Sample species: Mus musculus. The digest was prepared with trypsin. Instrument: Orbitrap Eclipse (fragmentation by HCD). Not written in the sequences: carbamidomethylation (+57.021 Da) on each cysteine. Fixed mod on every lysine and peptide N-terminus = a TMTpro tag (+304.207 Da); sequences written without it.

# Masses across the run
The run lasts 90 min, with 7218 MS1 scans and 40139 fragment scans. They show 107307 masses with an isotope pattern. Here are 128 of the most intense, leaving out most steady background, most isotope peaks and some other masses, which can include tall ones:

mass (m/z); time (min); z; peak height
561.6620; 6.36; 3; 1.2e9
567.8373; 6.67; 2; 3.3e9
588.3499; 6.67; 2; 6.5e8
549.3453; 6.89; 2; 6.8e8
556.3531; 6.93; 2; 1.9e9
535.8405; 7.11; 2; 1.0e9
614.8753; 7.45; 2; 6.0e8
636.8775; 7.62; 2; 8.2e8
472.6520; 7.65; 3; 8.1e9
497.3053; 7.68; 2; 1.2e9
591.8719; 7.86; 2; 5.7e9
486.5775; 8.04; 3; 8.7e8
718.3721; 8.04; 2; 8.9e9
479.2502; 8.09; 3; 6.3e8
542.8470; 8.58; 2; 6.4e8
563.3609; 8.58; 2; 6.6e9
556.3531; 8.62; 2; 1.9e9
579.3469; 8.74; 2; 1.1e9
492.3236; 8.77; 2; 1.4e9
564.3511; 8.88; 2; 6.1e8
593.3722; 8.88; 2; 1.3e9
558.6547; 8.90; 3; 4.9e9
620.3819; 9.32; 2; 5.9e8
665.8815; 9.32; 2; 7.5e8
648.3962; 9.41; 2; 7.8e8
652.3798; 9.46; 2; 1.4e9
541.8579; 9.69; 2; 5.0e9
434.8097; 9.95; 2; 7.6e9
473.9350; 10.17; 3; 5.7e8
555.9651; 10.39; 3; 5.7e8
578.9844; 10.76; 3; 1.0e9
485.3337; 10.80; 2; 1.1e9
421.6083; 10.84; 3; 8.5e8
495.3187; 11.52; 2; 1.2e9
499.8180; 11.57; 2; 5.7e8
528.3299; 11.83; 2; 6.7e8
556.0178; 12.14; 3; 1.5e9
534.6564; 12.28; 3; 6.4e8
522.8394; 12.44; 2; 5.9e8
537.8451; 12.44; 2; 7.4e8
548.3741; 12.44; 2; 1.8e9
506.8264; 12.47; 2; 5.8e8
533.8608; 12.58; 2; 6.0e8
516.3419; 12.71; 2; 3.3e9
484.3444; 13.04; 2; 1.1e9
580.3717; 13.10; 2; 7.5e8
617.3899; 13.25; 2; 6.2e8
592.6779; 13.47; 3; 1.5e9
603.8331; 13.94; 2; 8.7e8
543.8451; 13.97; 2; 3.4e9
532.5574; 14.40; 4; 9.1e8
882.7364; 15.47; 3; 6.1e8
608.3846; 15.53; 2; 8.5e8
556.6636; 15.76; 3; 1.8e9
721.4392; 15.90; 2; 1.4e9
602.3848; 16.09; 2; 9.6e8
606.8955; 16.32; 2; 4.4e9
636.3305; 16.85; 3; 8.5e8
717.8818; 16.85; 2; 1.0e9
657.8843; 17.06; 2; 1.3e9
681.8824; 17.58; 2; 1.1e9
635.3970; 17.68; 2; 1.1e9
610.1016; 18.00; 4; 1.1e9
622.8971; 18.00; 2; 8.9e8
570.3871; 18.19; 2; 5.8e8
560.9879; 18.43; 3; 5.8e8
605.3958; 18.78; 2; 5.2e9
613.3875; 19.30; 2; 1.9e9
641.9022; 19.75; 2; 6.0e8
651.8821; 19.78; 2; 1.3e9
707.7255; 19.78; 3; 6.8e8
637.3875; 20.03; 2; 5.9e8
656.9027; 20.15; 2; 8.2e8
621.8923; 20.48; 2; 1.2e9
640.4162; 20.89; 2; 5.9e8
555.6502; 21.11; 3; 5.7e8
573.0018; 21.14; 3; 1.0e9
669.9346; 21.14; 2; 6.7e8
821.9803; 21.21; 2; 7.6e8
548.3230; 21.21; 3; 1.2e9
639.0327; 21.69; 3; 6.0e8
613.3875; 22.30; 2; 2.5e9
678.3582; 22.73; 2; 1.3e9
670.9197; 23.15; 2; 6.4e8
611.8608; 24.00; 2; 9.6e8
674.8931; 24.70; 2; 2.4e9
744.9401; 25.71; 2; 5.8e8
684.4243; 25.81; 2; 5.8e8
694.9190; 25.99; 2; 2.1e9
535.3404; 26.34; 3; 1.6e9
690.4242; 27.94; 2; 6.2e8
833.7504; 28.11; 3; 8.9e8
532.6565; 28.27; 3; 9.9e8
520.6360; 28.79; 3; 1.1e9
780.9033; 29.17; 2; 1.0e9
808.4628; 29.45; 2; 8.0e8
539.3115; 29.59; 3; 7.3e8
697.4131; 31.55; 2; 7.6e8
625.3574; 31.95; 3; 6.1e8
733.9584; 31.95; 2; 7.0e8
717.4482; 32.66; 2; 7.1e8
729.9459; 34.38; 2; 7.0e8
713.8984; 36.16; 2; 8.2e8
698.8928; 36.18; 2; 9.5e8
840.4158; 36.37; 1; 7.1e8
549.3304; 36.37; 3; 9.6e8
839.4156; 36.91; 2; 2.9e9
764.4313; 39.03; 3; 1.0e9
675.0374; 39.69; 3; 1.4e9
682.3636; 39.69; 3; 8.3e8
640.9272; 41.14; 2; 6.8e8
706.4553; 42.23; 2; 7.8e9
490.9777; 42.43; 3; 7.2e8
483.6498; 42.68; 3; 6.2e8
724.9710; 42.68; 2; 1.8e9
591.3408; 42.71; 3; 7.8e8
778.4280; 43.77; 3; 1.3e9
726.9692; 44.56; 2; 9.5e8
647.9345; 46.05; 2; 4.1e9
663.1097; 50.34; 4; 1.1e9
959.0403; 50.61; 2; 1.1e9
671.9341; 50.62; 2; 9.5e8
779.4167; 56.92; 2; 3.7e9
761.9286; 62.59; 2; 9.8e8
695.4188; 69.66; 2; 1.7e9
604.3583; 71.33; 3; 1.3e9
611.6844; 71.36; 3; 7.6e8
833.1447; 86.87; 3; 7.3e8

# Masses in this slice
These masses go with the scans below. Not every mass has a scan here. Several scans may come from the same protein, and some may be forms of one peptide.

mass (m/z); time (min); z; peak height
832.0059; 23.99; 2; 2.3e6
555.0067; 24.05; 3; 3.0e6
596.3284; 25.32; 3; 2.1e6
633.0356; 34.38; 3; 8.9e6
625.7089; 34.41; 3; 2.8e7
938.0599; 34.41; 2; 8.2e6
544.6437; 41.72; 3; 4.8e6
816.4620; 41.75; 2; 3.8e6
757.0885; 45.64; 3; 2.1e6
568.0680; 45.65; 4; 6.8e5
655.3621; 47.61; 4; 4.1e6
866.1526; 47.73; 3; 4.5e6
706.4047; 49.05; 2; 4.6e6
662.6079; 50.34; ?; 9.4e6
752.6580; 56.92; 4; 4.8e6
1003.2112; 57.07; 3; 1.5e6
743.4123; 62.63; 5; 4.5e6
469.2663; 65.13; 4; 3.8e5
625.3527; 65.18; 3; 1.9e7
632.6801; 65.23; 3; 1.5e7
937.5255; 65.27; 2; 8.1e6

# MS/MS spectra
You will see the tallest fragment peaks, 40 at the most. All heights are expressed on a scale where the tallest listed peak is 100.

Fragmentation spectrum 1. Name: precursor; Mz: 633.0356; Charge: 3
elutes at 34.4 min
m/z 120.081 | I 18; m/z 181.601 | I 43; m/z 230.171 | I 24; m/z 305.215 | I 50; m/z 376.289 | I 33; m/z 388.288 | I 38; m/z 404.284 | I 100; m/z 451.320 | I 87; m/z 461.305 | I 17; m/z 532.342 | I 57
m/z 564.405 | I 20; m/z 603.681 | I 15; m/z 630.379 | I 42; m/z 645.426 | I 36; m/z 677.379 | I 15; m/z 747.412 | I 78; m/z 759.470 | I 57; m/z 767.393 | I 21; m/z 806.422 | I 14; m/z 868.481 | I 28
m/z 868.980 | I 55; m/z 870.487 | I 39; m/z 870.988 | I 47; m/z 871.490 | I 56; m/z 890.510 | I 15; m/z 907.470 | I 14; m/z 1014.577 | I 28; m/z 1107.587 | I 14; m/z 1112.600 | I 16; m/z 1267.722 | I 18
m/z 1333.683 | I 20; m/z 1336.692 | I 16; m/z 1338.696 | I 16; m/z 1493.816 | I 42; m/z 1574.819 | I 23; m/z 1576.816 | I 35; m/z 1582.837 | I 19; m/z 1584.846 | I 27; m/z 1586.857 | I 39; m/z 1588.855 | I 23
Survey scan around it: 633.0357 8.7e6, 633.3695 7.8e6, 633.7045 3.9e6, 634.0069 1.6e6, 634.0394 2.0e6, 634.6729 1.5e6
Candidate peptides:
1. VPEPGVPTETIK with a sodium ion in place of a proton (+21.982 Da) (unlocalised) (confidence 40%)
2. another sequence or form (confidence 60%)
Protein: Cyclin-dependent kinase 6 (Cdk6, Q64261), if the peptide is right
What each peak is: b1 at 404.284, y1 at 451.320, y11++ at 747.412, whole tag at 305.215, b3 at 630.379, y11 at 1493.816, a1 at 376.289, y6 at 1014.577, b10 at 1333.683, y2 at 564.405, y9 at 1267.722

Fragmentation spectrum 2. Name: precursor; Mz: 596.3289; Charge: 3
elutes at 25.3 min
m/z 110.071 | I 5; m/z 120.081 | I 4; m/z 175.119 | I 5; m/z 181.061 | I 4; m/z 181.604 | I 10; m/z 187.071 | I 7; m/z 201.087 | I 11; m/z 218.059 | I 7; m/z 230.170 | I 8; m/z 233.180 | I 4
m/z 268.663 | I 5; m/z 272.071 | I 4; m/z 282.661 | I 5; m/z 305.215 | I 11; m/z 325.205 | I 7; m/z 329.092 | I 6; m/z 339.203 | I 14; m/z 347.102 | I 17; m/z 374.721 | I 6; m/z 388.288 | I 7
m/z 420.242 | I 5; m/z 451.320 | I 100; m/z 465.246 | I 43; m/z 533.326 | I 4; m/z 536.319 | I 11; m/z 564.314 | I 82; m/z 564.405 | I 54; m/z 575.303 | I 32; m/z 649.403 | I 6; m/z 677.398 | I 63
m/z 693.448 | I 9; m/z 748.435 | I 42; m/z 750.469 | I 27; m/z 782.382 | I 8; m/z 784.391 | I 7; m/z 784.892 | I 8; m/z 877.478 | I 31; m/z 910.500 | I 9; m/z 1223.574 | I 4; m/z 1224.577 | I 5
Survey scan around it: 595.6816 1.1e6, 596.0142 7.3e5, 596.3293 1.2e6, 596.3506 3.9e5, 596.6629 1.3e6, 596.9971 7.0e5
Candidate peptides:
1. CVIAECGELK (confidence 99%)
Protein: Peptidyl-prolyl cis-trans isomerase D (Ppid, Q9CR16)
What each peak is: y1 at 451.320, b2 at 564.314, b3 at 677.398, y2 at 564.405, b1 at 465.246, b4 at 748.435, b5 at 877.478, y4 at 750.469, int ECG at 347.102, whole tag at 305.215, a2 at 536.319, int AE at 201.087, y5 at 910.500, y3 at 693.448, int CG at 218.059, int GE at 187.071, a3 at 649.403, int ECG-H2O at 329.092, b8 isotope at 1224.577, b8 at 1223.574

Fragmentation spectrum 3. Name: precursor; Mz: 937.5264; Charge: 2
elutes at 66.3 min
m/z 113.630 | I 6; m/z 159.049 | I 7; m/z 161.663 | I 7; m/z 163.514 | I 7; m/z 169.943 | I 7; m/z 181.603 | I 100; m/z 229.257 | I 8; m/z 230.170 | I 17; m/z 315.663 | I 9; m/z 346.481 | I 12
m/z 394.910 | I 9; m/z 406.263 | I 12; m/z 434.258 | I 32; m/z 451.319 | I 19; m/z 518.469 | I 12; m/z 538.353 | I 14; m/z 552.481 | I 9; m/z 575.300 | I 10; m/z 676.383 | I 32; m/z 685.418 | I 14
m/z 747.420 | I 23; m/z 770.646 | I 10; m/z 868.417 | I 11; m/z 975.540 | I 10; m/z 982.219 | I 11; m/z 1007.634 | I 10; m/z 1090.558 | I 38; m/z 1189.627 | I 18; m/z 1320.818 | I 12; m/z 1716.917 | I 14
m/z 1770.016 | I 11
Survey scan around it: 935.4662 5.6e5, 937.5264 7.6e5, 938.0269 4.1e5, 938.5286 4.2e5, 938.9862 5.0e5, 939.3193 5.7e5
Candidate peptides:
1. ELEALDDVFSK (confidence 99%)
Protein: Neudesin (Nenf, Q9CQ45)
What each peak is: b7 at 1090.558, b3 at 676.383, b1 at 434.258, b4 at 747.420, y1 at 451.319, b8 at 1189.627, y3 at 685.418, y2 at 538.353, a1 at 406.263, b6 at 975.540

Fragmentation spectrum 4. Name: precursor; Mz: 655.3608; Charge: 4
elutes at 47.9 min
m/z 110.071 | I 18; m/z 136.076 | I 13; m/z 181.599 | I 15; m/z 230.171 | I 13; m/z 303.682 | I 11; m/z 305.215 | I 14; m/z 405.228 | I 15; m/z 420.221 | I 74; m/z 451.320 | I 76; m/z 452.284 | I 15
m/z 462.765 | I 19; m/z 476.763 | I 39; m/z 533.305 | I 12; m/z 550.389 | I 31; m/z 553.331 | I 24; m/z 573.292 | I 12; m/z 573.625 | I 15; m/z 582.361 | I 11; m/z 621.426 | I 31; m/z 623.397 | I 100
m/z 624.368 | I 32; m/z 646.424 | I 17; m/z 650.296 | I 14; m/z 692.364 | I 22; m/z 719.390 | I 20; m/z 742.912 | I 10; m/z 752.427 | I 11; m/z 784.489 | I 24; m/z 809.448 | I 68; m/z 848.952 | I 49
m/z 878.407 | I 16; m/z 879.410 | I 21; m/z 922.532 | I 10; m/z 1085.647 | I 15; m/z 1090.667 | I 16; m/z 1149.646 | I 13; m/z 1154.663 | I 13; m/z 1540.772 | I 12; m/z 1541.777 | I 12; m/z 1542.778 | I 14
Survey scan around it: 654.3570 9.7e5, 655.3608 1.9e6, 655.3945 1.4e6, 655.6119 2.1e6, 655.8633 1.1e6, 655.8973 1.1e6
Candidate peptides:
1. FTAQGLPDLNHSQVYAVK + a sodium ion in place of a proton (+21.982 Da) (site open) (confidence 90%)
Protein: Regulator of nonsense transcripts 1 (Upf1, Q9EPU0)
What each peak is: y1 at 451.320, b5 at 809.448, y12++ at 848.952, b3 at 624.368, y2 at 550.389, y3 at 621.426, b2 at 553.331, y4 at 784.489, imm H at 110.071, b1 at 452.284, whole tag at 305.215, imm Y at 136.076, b4 at 752.427, b6 at 922.532

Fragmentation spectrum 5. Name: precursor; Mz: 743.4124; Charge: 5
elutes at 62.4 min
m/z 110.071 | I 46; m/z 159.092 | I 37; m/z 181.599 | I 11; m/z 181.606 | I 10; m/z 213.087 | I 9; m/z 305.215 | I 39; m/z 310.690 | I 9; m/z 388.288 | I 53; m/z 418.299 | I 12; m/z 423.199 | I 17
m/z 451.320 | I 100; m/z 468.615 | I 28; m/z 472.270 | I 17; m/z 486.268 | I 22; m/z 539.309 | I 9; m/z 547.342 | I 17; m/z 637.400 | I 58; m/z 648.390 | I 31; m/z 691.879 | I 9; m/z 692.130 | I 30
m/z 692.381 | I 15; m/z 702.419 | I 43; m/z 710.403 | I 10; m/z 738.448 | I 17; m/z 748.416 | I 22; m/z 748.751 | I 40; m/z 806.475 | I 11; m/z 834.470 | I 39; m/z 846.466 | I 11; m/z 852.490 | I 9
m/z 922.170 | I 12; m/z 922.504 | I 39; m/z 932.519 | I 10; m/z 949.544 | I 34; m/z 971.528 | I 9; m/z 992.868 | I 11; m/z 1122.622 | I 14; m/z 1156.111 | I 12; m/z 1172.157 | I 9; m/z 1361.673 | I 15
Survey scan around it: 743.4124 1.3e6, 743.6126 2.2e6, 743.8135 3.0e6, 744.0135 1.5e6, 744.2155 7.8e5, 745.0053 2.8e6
Candidate peptides:
1. IETWHKPDLGTLENVHGLDPNTWK (confidence 99%)
Protein: Phosphatidylinositol transfer protein beta isoform (Pitpnb, P53811)
What each peak is: y1 at 451.320, y2 at 637.400, imm H at 110.071, b6++ at 702.419, b14+++ isotope at 748.751, whole tag at 305.215, b19+++ isotope at 922.504, b4 at 834.470, imm W at 159.092, y5 at 949.544, b3 at 648.390, b6+++ at 468.615, b5++ at 486.268, b14+++ at 748.416, y3 at 738.448, b2 at 547.342, int HGLD at 423.199, b19+++ at 922.170, b1 at 418.299, a4 at 806.475, b13+++ at 710.403, y5-NH3 at 932.519, y4 at 852.490, b5 at 971.528, y2-NH3++ at 310.690, b8+++ at 539.309, int PD at 213.087

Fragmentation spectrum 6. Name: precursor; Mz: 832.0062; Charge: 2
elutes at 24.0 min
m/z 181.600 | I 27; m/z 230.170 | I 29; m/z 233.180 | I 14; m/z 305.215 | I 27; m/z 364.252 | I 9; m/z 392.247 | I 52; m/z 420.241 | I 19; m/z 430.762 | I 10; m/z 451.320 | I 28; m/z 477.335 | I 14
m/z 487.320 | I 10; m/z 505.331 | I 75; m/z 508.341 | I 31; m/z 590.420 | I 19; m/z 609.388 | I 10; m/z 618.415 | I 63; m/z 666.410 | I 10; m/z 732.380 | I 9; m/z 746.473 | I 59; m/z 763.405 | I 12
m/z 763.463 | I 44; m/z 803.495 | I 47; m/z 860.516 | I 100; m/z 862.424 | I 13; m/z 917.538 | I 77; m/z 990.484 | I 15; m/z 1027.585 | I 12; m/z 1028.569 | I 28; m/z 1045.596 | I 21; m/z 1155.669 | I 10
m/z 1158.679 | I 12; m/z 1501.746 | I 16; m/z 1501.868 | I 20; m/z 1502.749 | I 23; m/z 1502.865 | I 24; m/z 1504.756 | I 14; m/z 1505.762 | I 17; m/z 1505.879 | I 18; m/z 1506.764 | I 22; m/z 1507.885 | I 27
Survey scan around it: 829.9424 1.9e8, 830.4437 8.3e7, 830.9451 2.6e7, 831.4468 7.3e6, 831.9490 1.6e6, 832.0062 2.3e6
Candidate peptides:
1. SLIQGPPGTGK (confidence 99%)
Protein: Regulator of nonsense transcripts 1 (Upf1, Q9EPU0)
What each peak is: y6 at 860.516, y7 at 917.538, b2 at 505.331, b3 at 618.415, b4 at 746.473, b1 at 392.247, b5 at 803.495, y5 at 763.463, y2 at 508.341, y8-NH3 at 1028.569, y1 at 451.320, whole tag at 305.215, y8 at 1045.596, a3 at 590.420, a2 at 477.335, y8-H2O at 1027.585, y9 at 1158.679, b2-H2O at 487.320, y4 at 666.410, b9 at 1155.669, y6++ at 430.762, y3 at 609.388, a1 at 364.252

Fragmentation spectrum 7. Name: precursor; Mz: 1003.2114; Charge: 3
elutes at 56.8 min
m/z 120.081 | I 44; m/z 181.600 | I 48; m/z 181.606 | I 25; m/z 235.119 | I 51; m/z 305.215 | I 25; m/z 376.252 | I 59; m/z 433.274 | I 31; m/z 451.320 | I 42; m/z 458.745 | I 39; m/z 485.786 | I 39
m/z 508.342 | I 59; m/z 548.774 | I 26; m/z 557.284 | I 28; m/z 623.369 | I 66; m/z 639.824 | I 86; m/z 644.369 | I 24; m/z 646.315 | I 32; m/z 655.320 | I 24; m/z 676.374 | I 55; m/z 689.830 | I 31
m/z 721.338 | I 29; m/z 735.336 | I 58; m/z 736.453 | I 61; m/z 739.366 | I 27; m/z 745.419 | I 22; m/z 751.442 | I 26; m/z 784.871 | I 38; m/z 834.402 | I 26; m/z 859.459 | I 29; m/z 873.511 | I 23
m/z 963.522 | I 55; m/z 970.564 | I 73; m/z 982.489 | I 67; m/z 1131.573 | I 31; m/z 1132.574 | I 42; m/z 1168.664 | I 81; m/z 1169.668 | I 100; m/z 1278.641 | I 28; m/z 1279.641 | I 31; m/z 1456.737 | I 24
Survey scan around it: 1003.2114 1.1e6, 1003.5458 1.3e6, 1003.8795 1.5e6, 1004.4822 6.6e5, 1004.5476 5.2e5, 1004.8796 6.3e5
Candidate peptides:
1. AGPNTNGSQFFITTVPTPHLDGK (confidence 99%)
Protein: Peptidyl-prolyl cis-trans isomerase D (Ppid, Q9CR16)
What each peak is: y8 isotope at 1169.668, y8 at 1168.664, y6 at 970.564, y3 at 623.369, y4 at 736.453, y2 at 508.342, b1 at 376.252, int PH at 235.119, imm F at 120.081, y1 at 451.320, b9 isotope at 1132.574, y6++ at 485.786, b2 at 433.274, b10 isotope at 1279.641, b9 at 1131.573, b6 at 859.459, b10 at 1278.641, whole tag at 305.215, b4 at 644.369, y5 at 873.511, b5 at 745.419

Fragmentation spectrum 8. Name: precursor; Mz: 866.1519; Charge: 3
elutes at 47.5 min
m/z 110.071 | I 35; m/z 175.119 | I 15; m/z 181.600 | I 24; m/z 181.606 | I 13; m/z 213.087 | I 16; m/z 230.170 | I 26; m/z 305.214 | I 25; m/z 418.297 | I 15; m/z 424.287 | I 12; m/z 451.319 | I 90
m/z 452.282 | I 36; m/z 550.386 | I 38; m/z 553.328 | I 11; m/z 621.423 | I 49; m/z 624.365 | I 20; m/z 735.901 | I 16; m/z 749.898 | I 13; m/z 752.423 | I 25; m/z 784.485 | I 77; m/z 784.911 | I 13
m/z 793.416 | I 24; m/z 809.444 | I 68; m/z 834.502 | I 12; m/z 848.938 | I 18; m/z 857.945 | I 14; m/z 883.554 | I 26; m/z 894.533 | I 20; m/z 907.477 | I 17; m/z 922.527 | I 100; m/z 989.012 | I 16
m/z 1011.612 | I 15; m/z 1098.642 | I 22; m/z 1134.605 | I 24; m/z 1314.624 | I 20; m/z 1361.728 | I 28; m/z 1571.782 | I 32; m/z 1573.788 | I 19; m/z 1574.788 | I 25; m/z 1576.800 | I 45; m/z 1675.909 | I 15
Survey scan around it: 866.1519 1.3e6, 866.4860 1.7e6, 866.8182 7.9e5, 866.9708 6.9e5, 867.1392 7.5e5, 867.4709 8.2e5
Against scan 4, this peptide measures about 21.98 Da lighter. Recurring here: scan 4's b3, b4, b5, b6, y1, y2, y3 and y4.
Candidate peptides:
1. FTAQGLPDLNHSQVYAVK (confidence 99%)
Protein: Regulator of nonsense transcripts 1 (Upf1, Q9EPU0)
What each peak is: b6 at 922.527, y1 at 451.319, y4 at 784.485, b5 at 809.444, y3 at 621.423, y2 at 550.386, b1 at 452.282, imm H at 110.071, b10 at 1361.728, y5 at 883.554, b4 at 752.423, whole tag at 305.214, b12++ at 793.416, b8 at 1134.605, y7 at 1098.642, b3 at 624.365, a6 at 894.533, b13-NH3++ at 848.938, int PD at 213.087, y6 at 1011.612, b11++ at 749.898, a1 at 424.287, b2 at 553.328

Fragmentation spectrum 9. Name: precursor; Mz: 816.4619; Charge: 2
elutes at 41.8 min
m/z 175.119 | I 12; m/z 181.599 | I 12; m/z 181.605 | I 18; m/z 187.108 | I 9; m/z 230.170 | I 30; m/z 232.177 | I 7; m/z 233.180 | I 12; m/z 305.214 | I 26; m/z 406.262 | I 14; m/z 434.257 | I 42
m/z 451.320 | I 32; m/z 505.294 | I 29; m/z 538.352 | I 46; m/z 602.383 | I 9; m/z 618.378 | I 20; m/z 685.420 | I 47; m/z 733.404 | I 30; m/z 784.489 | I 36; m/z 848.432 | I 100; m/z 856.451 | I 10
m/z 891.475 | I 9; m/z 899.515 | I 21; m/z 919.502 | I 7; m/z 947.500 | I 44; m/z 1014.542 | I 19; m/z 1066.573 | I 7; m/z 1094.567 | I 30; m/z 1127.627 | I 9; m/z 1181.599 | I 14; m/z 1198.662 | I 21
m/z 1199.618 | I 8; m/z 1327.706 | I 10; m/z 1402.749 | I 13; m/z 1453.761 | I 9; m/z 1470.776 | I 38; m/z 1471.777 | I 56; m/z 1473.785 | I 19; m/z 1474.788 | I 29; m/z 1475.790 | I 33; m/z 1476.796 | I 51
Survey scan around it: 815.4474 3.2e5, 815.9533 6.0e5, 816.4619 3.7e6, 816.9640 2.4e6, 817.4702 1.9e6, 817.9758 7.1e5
Compared with scan 3, this peptide measures about 242.13 Da lighter. The peaks in common include scan 3's b1, y1, y2 and y3. Shifted by that mass: that scan's b4 to 505.294 (b2 here), b6 to 733.404 (b4 here), b7 to 848.432 (b5 here), b8 to 947.500 (b6 here).
Candidate peptides:
1. EALDDVFSK (confidence 99%)
Protein: Neudesin (Nenf, Q9CQ45)
What each peak is: b5 at 848.432, y3 at 685.420, y2 at 538.352, b6 at 947.500, b1 at 434.257, y4 at 784.489, y1 at 451.320, b4 at 733.404, b7 at 1094.567, b2 at 505.294, whole tag at 305.214, y8 at 1198.662, y5 at 899.515, b3 at 618.378, y6 at 1014.542, b8 at 1181.599, a1 at 406.262, y7 at 1127.627, a7 at 1066.573, a6 at 919.502

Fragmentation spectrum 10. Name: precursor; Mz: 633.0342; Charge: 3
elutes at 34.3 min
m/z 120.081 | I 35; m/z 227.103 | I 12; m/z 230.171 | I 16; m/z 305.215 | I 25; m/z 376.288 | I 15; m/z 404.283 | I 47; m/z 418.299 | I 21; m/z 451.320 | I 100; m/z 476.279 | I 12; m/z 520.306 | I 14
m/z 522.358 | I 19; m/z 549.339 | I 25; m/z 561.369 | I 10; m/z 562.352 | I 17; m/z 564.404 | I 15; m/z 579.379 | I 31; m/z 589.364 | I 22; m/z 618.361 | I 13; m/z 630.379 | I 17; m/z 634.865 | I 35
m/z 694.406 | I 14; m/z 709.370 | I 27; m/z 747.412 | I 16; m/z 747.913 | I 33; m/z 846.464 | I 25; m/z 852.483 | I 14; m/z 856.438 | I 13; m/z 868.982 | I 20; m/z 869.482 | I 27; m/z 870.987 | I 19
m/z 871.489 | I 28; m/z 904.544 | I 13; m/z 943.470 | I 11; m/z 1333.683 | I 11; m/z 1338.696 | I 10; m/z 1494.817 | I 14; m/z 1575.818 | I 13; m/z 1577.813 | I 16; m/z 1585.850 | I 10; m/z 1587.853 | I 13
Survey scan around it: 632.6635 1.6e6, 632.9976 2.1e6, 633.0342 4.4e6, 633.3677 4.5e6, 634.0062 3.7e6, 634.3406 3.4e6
Candidate peptides:
1. VPEPGVPTETIK, carrying a sodium ion in place of a proton (+21.982 Da) at an undetermined site (confidence 30%)
2. NGIQEFPENIK (confidence 25%)
3. another sequence or form (confidence 45%)
More than one peptide fits the precursor and some of the fragments.
Protein: Cyclin-dependent kinase 6 (Cdk6, Q64261), if the peptide is right
What each peak is, assuming the first: y1 at 451.320, b1 at 404.283, whole tag at 305.215, b3 at 630.379, y11++ at 747.412, a1 at 376.288, y2 at 564.404, b10 at 1333.683

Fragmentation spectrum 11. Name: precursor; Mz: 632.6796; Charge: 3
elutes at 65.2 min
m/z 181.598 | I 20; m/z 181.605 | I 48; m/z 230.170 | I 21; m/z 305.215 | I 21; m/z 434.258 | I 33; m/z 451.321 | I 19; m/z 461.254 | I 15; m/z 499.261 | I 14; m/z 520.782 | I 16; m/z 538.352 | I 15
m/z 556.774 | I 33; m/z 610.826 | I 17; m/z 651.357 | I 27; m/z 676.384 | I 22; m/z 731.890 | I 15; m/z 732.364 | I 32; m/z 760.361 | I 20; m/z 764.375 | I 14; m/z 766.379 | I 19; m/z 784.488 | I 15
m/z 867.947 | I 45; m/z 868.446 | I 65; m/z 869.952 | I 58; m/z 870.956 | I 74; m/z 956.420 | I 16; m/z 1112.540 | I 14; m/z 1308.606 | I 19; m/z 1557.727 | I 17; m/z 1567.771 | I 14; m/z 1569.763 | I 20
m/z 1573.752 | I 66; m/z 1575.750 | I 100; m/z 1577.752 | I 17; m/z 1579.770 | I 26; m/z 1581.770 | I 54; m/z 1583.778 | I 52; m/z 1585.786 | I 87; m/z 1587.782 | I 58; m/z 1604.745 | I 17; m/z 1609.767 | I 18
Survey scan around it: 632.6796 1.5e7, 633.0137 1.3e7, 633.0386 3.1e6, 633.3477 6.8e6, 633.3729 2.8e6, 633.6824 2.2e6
Candidate peptides:
1. ELEALDDVFSK with a sodium ion in place of a proton (+21.982 Da); the site is not settled (confidence 40%)
2. another sequence or form (confidence 60%)
Protein: Neudesin (Nenf, Q9CQ45), if the peptide is right
What each peak is: b1 at 434.258, b3 at 676.384, whole tag at 305.215, y1 at 451.321, y8++ at 610.826, y4 at 784.488, y5++ at 461.254, y2 at 538.352, y10++ at 731.890, b7 at 1112.540

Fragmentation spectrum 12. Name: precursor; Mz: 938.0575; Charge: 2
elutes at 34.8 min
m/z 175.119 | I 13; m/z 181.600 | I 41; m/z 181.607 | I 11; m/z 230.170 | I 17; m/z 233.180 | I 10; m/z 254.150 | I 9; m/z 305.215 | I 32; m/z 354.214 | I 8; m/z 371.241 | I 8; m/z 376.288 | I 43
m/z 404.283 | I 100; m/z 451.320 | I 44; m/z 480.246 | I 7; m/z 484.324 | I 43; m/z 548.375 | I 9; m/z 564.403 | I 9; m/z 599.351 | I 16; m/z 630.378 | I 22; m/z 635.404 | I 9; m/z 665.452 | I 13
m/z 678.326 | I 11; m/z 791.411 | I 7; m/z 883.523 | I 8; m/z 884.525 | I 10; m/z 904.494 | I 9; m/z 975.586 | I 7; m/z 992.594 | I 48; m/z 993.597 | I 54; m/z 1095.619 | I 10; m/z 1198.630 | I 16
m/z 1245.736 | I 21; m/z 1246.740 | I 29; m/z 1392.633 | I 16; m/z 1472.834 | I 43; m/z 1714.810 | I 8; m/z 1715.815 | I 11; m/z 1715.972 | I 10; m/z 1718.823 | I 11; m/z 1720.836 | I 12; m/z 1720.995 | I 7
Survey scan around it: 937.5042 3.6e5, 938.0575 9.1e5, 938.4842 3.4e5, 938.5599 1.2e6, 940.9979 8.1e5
Candidate peptides:
1. VPEPGVPTETIK (confidence 99%)
Protein: Cyclin-dependent kinase 6 (Cdk6, Q64261)
What each peak is: b1 at 404.283, y6 isotope at 993.597, y6 at 992.594, y1 at 451.320, a1 at 376.288, whole tag at 305.215, y9 isotope at 1246.740, b3 at 630.378, y9 at 1245.736, y3 at 665.452, int PGV at 254.150, y2 at 564.403, b6 at 883.523, int PEPGV at 480.246

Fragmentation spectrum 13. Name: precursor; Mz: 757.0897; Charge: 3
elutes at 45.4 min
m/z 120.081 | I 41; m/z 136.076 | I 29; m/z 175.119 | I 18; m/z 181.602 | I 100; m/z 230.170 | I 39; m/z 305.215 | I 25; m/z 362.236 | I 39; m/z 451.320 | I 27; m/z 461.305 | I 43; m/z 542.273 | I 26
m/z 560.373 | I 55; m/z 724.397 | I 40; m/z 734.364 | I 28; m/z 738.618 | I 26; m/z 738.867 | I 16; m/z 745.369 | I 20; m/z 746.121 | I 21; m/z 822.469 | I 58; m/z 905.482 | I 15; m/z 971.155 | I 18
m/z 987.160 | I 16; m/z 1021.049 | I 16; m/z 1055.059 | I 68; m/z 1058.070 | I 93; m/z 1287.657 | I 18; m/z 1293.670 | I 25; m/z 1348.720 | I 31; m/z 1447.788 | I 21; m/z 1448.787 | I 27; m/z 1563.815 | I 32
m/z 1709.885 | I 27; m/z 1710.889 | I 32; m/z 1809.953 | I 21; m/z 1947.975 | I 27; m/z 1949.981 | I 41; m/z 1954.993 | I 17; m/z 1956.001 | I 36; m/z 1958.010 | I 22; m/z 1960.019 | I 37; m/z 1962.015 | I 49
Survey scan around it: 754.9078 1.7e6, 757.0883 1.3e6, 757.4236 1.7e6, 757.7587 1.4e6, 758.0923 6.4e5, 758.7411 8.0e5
Candidate peptides:
1. GVVFDVTSGKEFYGR (confidence 99%)
Protein: Neudesin (Nenf, Q9CQ45)
What each peak is: b5 at 822.469, b3 at 560.373, b2 at 461.305, imm F at 120.081, y10++ at 724.397, b1 at 362.236, y12 isotope at 1710.889, y9 at 1348.720, imm Y at 136.076, y12 at 1709.885, y10 isotope at 1448.787, y4 at 542.273, whole tag at 305.215, y10 at 1447.788, y1 at 175.119

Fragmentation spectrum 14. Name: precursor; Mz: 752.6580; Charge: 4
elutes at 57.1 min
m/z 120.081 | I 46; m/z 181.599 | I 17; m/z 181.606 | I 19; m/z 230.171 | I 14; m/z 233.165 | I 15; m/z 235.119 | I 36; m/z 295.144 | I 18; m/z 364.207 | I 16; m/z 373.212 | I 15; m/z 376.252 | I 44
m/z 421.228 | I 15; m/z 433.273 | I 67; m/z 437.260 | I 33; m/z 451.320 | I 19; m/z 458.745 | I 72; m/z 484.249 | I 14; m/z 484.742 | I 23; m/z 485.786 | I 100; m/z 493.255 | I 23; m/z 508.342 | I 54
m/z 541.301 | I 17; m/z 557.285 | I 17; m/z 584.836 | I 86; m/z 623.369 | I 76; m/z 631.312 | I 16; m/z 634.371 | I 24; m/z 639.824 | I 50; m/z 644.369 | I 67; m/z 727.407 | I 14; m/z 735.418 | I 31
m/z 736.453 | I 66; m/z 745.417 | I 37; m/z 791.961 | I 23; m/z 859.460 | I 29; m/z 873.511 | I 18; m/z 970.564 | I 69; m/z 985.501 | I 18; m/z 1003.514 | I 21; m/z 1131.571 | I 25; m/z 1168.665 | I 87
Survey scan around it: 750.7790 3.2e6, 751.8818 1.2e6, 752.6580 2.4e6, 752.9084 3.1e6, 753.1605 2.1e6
Same neutral mass as scan 7, at another charge and at about the same time. Shared peaks include scan 7's y1, y2, y3, y4, y5, y6, y6++ and y8.
Candidate peptides:
1. AGPNTNGSQFFITTVPTPHLDGK (confidence 99%)
Protein: Peptidyl-prolyl cis-trans isomerase D (Ppid, Q9CR16)
What each peak is: y6++ at 485.786, y8 at 1168.665, y8++ at 584.836, y3 at 623.369, y6 at 970.564, b2 at 433.273, b4 at 644.369, y4 at 736.453, y2 at 508.342, imm F at 120.081, b1 at 376.252, b5 at 745.417, int PH at 235.119, y5++ at 437.260, y11++ at 735.418, b6 at 859.460, b9 at 1131.571, y9++ at 634.371, y12++ at 791.961, b8 at 1003.514, y1 at 451.320, b8-H2O at 985.501, y5 at 873.511, int FF at 295.144, b5-H2O at 727.407

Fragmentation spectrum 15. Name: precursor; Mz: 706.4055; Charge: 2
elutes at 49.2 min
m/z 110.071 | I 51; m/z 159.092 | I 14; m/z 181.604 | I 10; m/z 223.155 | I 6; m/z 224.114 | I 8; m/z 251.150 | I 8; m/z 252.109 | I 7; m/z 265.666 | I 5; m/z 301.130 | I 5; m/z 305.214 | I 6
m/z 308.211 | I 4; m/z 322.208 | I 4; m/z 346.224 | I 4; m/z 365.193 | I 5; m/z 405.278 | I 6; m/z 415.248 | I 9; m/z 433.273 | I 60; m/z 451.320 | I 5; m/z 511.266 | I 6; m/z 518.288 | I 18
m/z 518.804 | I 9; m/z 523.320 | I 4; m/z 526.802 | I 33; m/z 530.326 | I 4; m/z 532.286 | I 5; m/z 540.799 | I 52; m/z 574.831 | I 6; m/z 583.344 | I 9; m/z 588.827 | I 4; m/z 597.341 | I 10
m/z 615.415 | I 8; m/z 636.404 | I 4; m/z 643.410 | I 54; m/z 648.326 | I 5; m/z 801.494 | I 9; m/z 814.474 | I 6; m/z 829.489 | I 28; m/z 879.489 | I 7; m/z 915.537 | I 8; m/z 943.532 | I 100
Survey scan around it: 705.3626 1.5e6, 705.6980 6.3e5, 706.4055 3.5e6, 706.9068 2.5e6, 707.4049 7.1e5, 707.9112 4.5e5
Candidate peptides:
1. QPLWNHLLS (confidence 99%)
Protein: Regulator of nonsense transcripts 1 (Upf1, Q9EPU0)
What each peak is: b5 at 943.532, b1 at 433.273, b3 at 643.410, b6++ at 540.799, imm H at 110.071, b4 at 829.489, imm W at 159.092, b7++ at 597.341, a4 at 801.494, int HL at 251.150, a3 at 615.415, a5 at 915.537, int NH-CO at 224.114, int NH at 252.109, int HL-CO at 223.155, a1 at 405.278, int PLWN at 511.266, whole tag at 305.214, int NHL at 365.193, b6-NH3++ at 532.286, int PLWNH at 648.326, int WN at 301.130, b7-NH3++ at 588.827, b2 at 530.326

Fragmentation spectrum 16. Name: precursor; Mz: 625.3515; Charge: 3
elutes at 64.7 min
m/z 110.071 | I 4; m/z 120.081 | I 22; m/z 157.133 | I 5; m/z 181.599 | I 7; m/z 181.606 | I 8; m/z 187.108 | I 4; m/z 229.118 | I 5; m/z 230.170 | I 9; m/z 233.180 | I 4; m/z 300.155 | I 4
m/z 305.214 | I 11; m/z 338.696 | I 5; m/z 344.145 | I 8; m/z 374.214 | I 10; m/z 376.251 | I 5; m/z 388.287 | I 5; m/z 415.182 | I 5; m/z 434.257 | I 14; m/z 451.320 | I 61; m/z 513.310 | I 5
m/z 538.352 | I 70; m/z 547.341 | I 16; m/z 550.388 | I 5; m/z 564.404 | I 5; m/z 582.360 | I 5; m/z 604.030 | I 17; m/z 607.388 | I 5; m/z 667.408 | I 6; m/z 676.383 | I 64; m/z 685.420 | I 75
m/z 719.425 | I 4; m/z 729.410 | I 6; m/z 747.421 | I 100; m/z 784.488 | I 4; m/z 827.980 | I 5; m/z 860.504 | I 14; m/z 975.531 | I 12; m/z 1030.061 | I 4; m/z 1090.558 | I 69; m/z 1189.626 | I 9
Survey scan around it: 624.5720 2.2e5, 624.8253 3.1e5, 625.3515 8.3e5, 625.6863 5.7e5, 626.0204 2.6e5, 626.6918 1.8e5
The same neutral mass as scan 3, in a different charge state, but 2 min earlier. The peaks in common include that scan's b3, b4, b6, b7, b8, y1, y2 and y3.
Candidate peptides:
1. ELEALDDVFSK (confidence 99%)
Protein: Neudesin (Nenf, Q9CQ45)
What each peak is: b4 at 747.421, y3 at 685.420, y2 at 538.352, b7 at 1090.558, b3 at 676.383, y1 at 451.320, imm F at 120.081, b2 at 547.341, b5 at 860.504, b1 at 434.257, b6 at 975.531, whole tag at 305.214, b8 at 1189.626, int LDD at 344.145, y3-H2O at 667.408, b4-H2O at 729.410, int LD at 229.118, int ALDD at 415.182, a4 at 719.425, y4 at 784.488, int ALD at 300.155

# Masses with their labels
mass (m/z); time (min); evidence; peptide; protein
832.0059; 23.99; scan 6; SLIQGPPGTGK; Upf1
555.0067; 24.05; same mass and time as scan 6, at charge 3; SLIQGPPGTGK; Upf1
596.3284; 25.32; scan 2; CVIAECGELK; Ppid
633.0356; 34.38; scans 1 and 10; VPEPGVPTETIK with a sodium ion in place of a proton (+21.982 Da) (unlocalised) (only a guess); Cdk6, if the peptide is right
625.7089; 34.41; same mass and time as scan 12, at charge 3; VPEPGVPTETIK; Cdk6
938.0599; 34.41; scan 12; VPEPGVPTETIK; Cdk6
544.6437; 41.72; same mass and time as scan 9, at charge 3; EALDDVFSK; Nenf
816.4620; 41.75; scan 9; EALDDVFSK; Nenf
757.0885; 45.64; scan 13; GVVFDVTSGKEFYGR; Nenf
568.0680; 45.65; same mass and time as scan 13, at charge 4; GVVFDVTSGKEFYGR; Nenf
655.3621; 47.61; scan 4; FTAQGLPDLNHSQVYAVK + a sodium ion in place of a proton (+21.982 Da) (site open); Upf1
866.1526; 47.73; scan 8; FTAQGLPDLNHSQVYAVK; Upf1
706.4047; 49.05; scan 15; QPLWNHLLS; Upf1
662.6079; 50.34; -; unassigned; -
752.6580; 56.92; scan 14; AGPNTNGSQFFITTVPTPHLDGK; Ppid
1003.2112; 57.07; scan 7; AGPNTNGSQFFITTVPTPHLDGK; Ppid
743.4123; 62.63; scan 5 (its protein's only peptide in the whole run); IETWHKPDLGTLENVHGLDPNTWK; Pitpnb (rests on one peptide)
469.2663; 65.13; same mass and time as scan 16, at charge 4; ELEALDDVFSK; Nenf
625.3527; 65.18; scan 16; ELEALDDVFSK; Nenf
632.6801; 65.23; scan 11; ELEALDDVFSK + a sodium ion in place of a proton (+21.982 Da) (site open) (only a guess); Nenf, if the peptide is right
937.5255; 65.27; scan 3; ELEALDDVFSK; Nenf

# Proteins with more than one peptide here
- Scans 2, 7 and 14: 2 peptides of Peptidyl-prolyl cis-trans isomerase D (Ppid, Q9CR16). These scans cover residues 123-145 and 176-185 of its 370 residues.
- Scans 3, 9, 13 and 16: 3 peptides of Neudesin (Nenf, Q9CQ45). These scans cover residues 69-83 and 120-130 of its 171 residues. Scan 11 may belong here too.
- Scans 4, 6, 8 and 15: 3 peptides of Regulator of nonsense transcripts 1 (Upf1, Q9EPU0). These scans cover residues 469-486, 494-504 and 888-896 of its 1124 residues.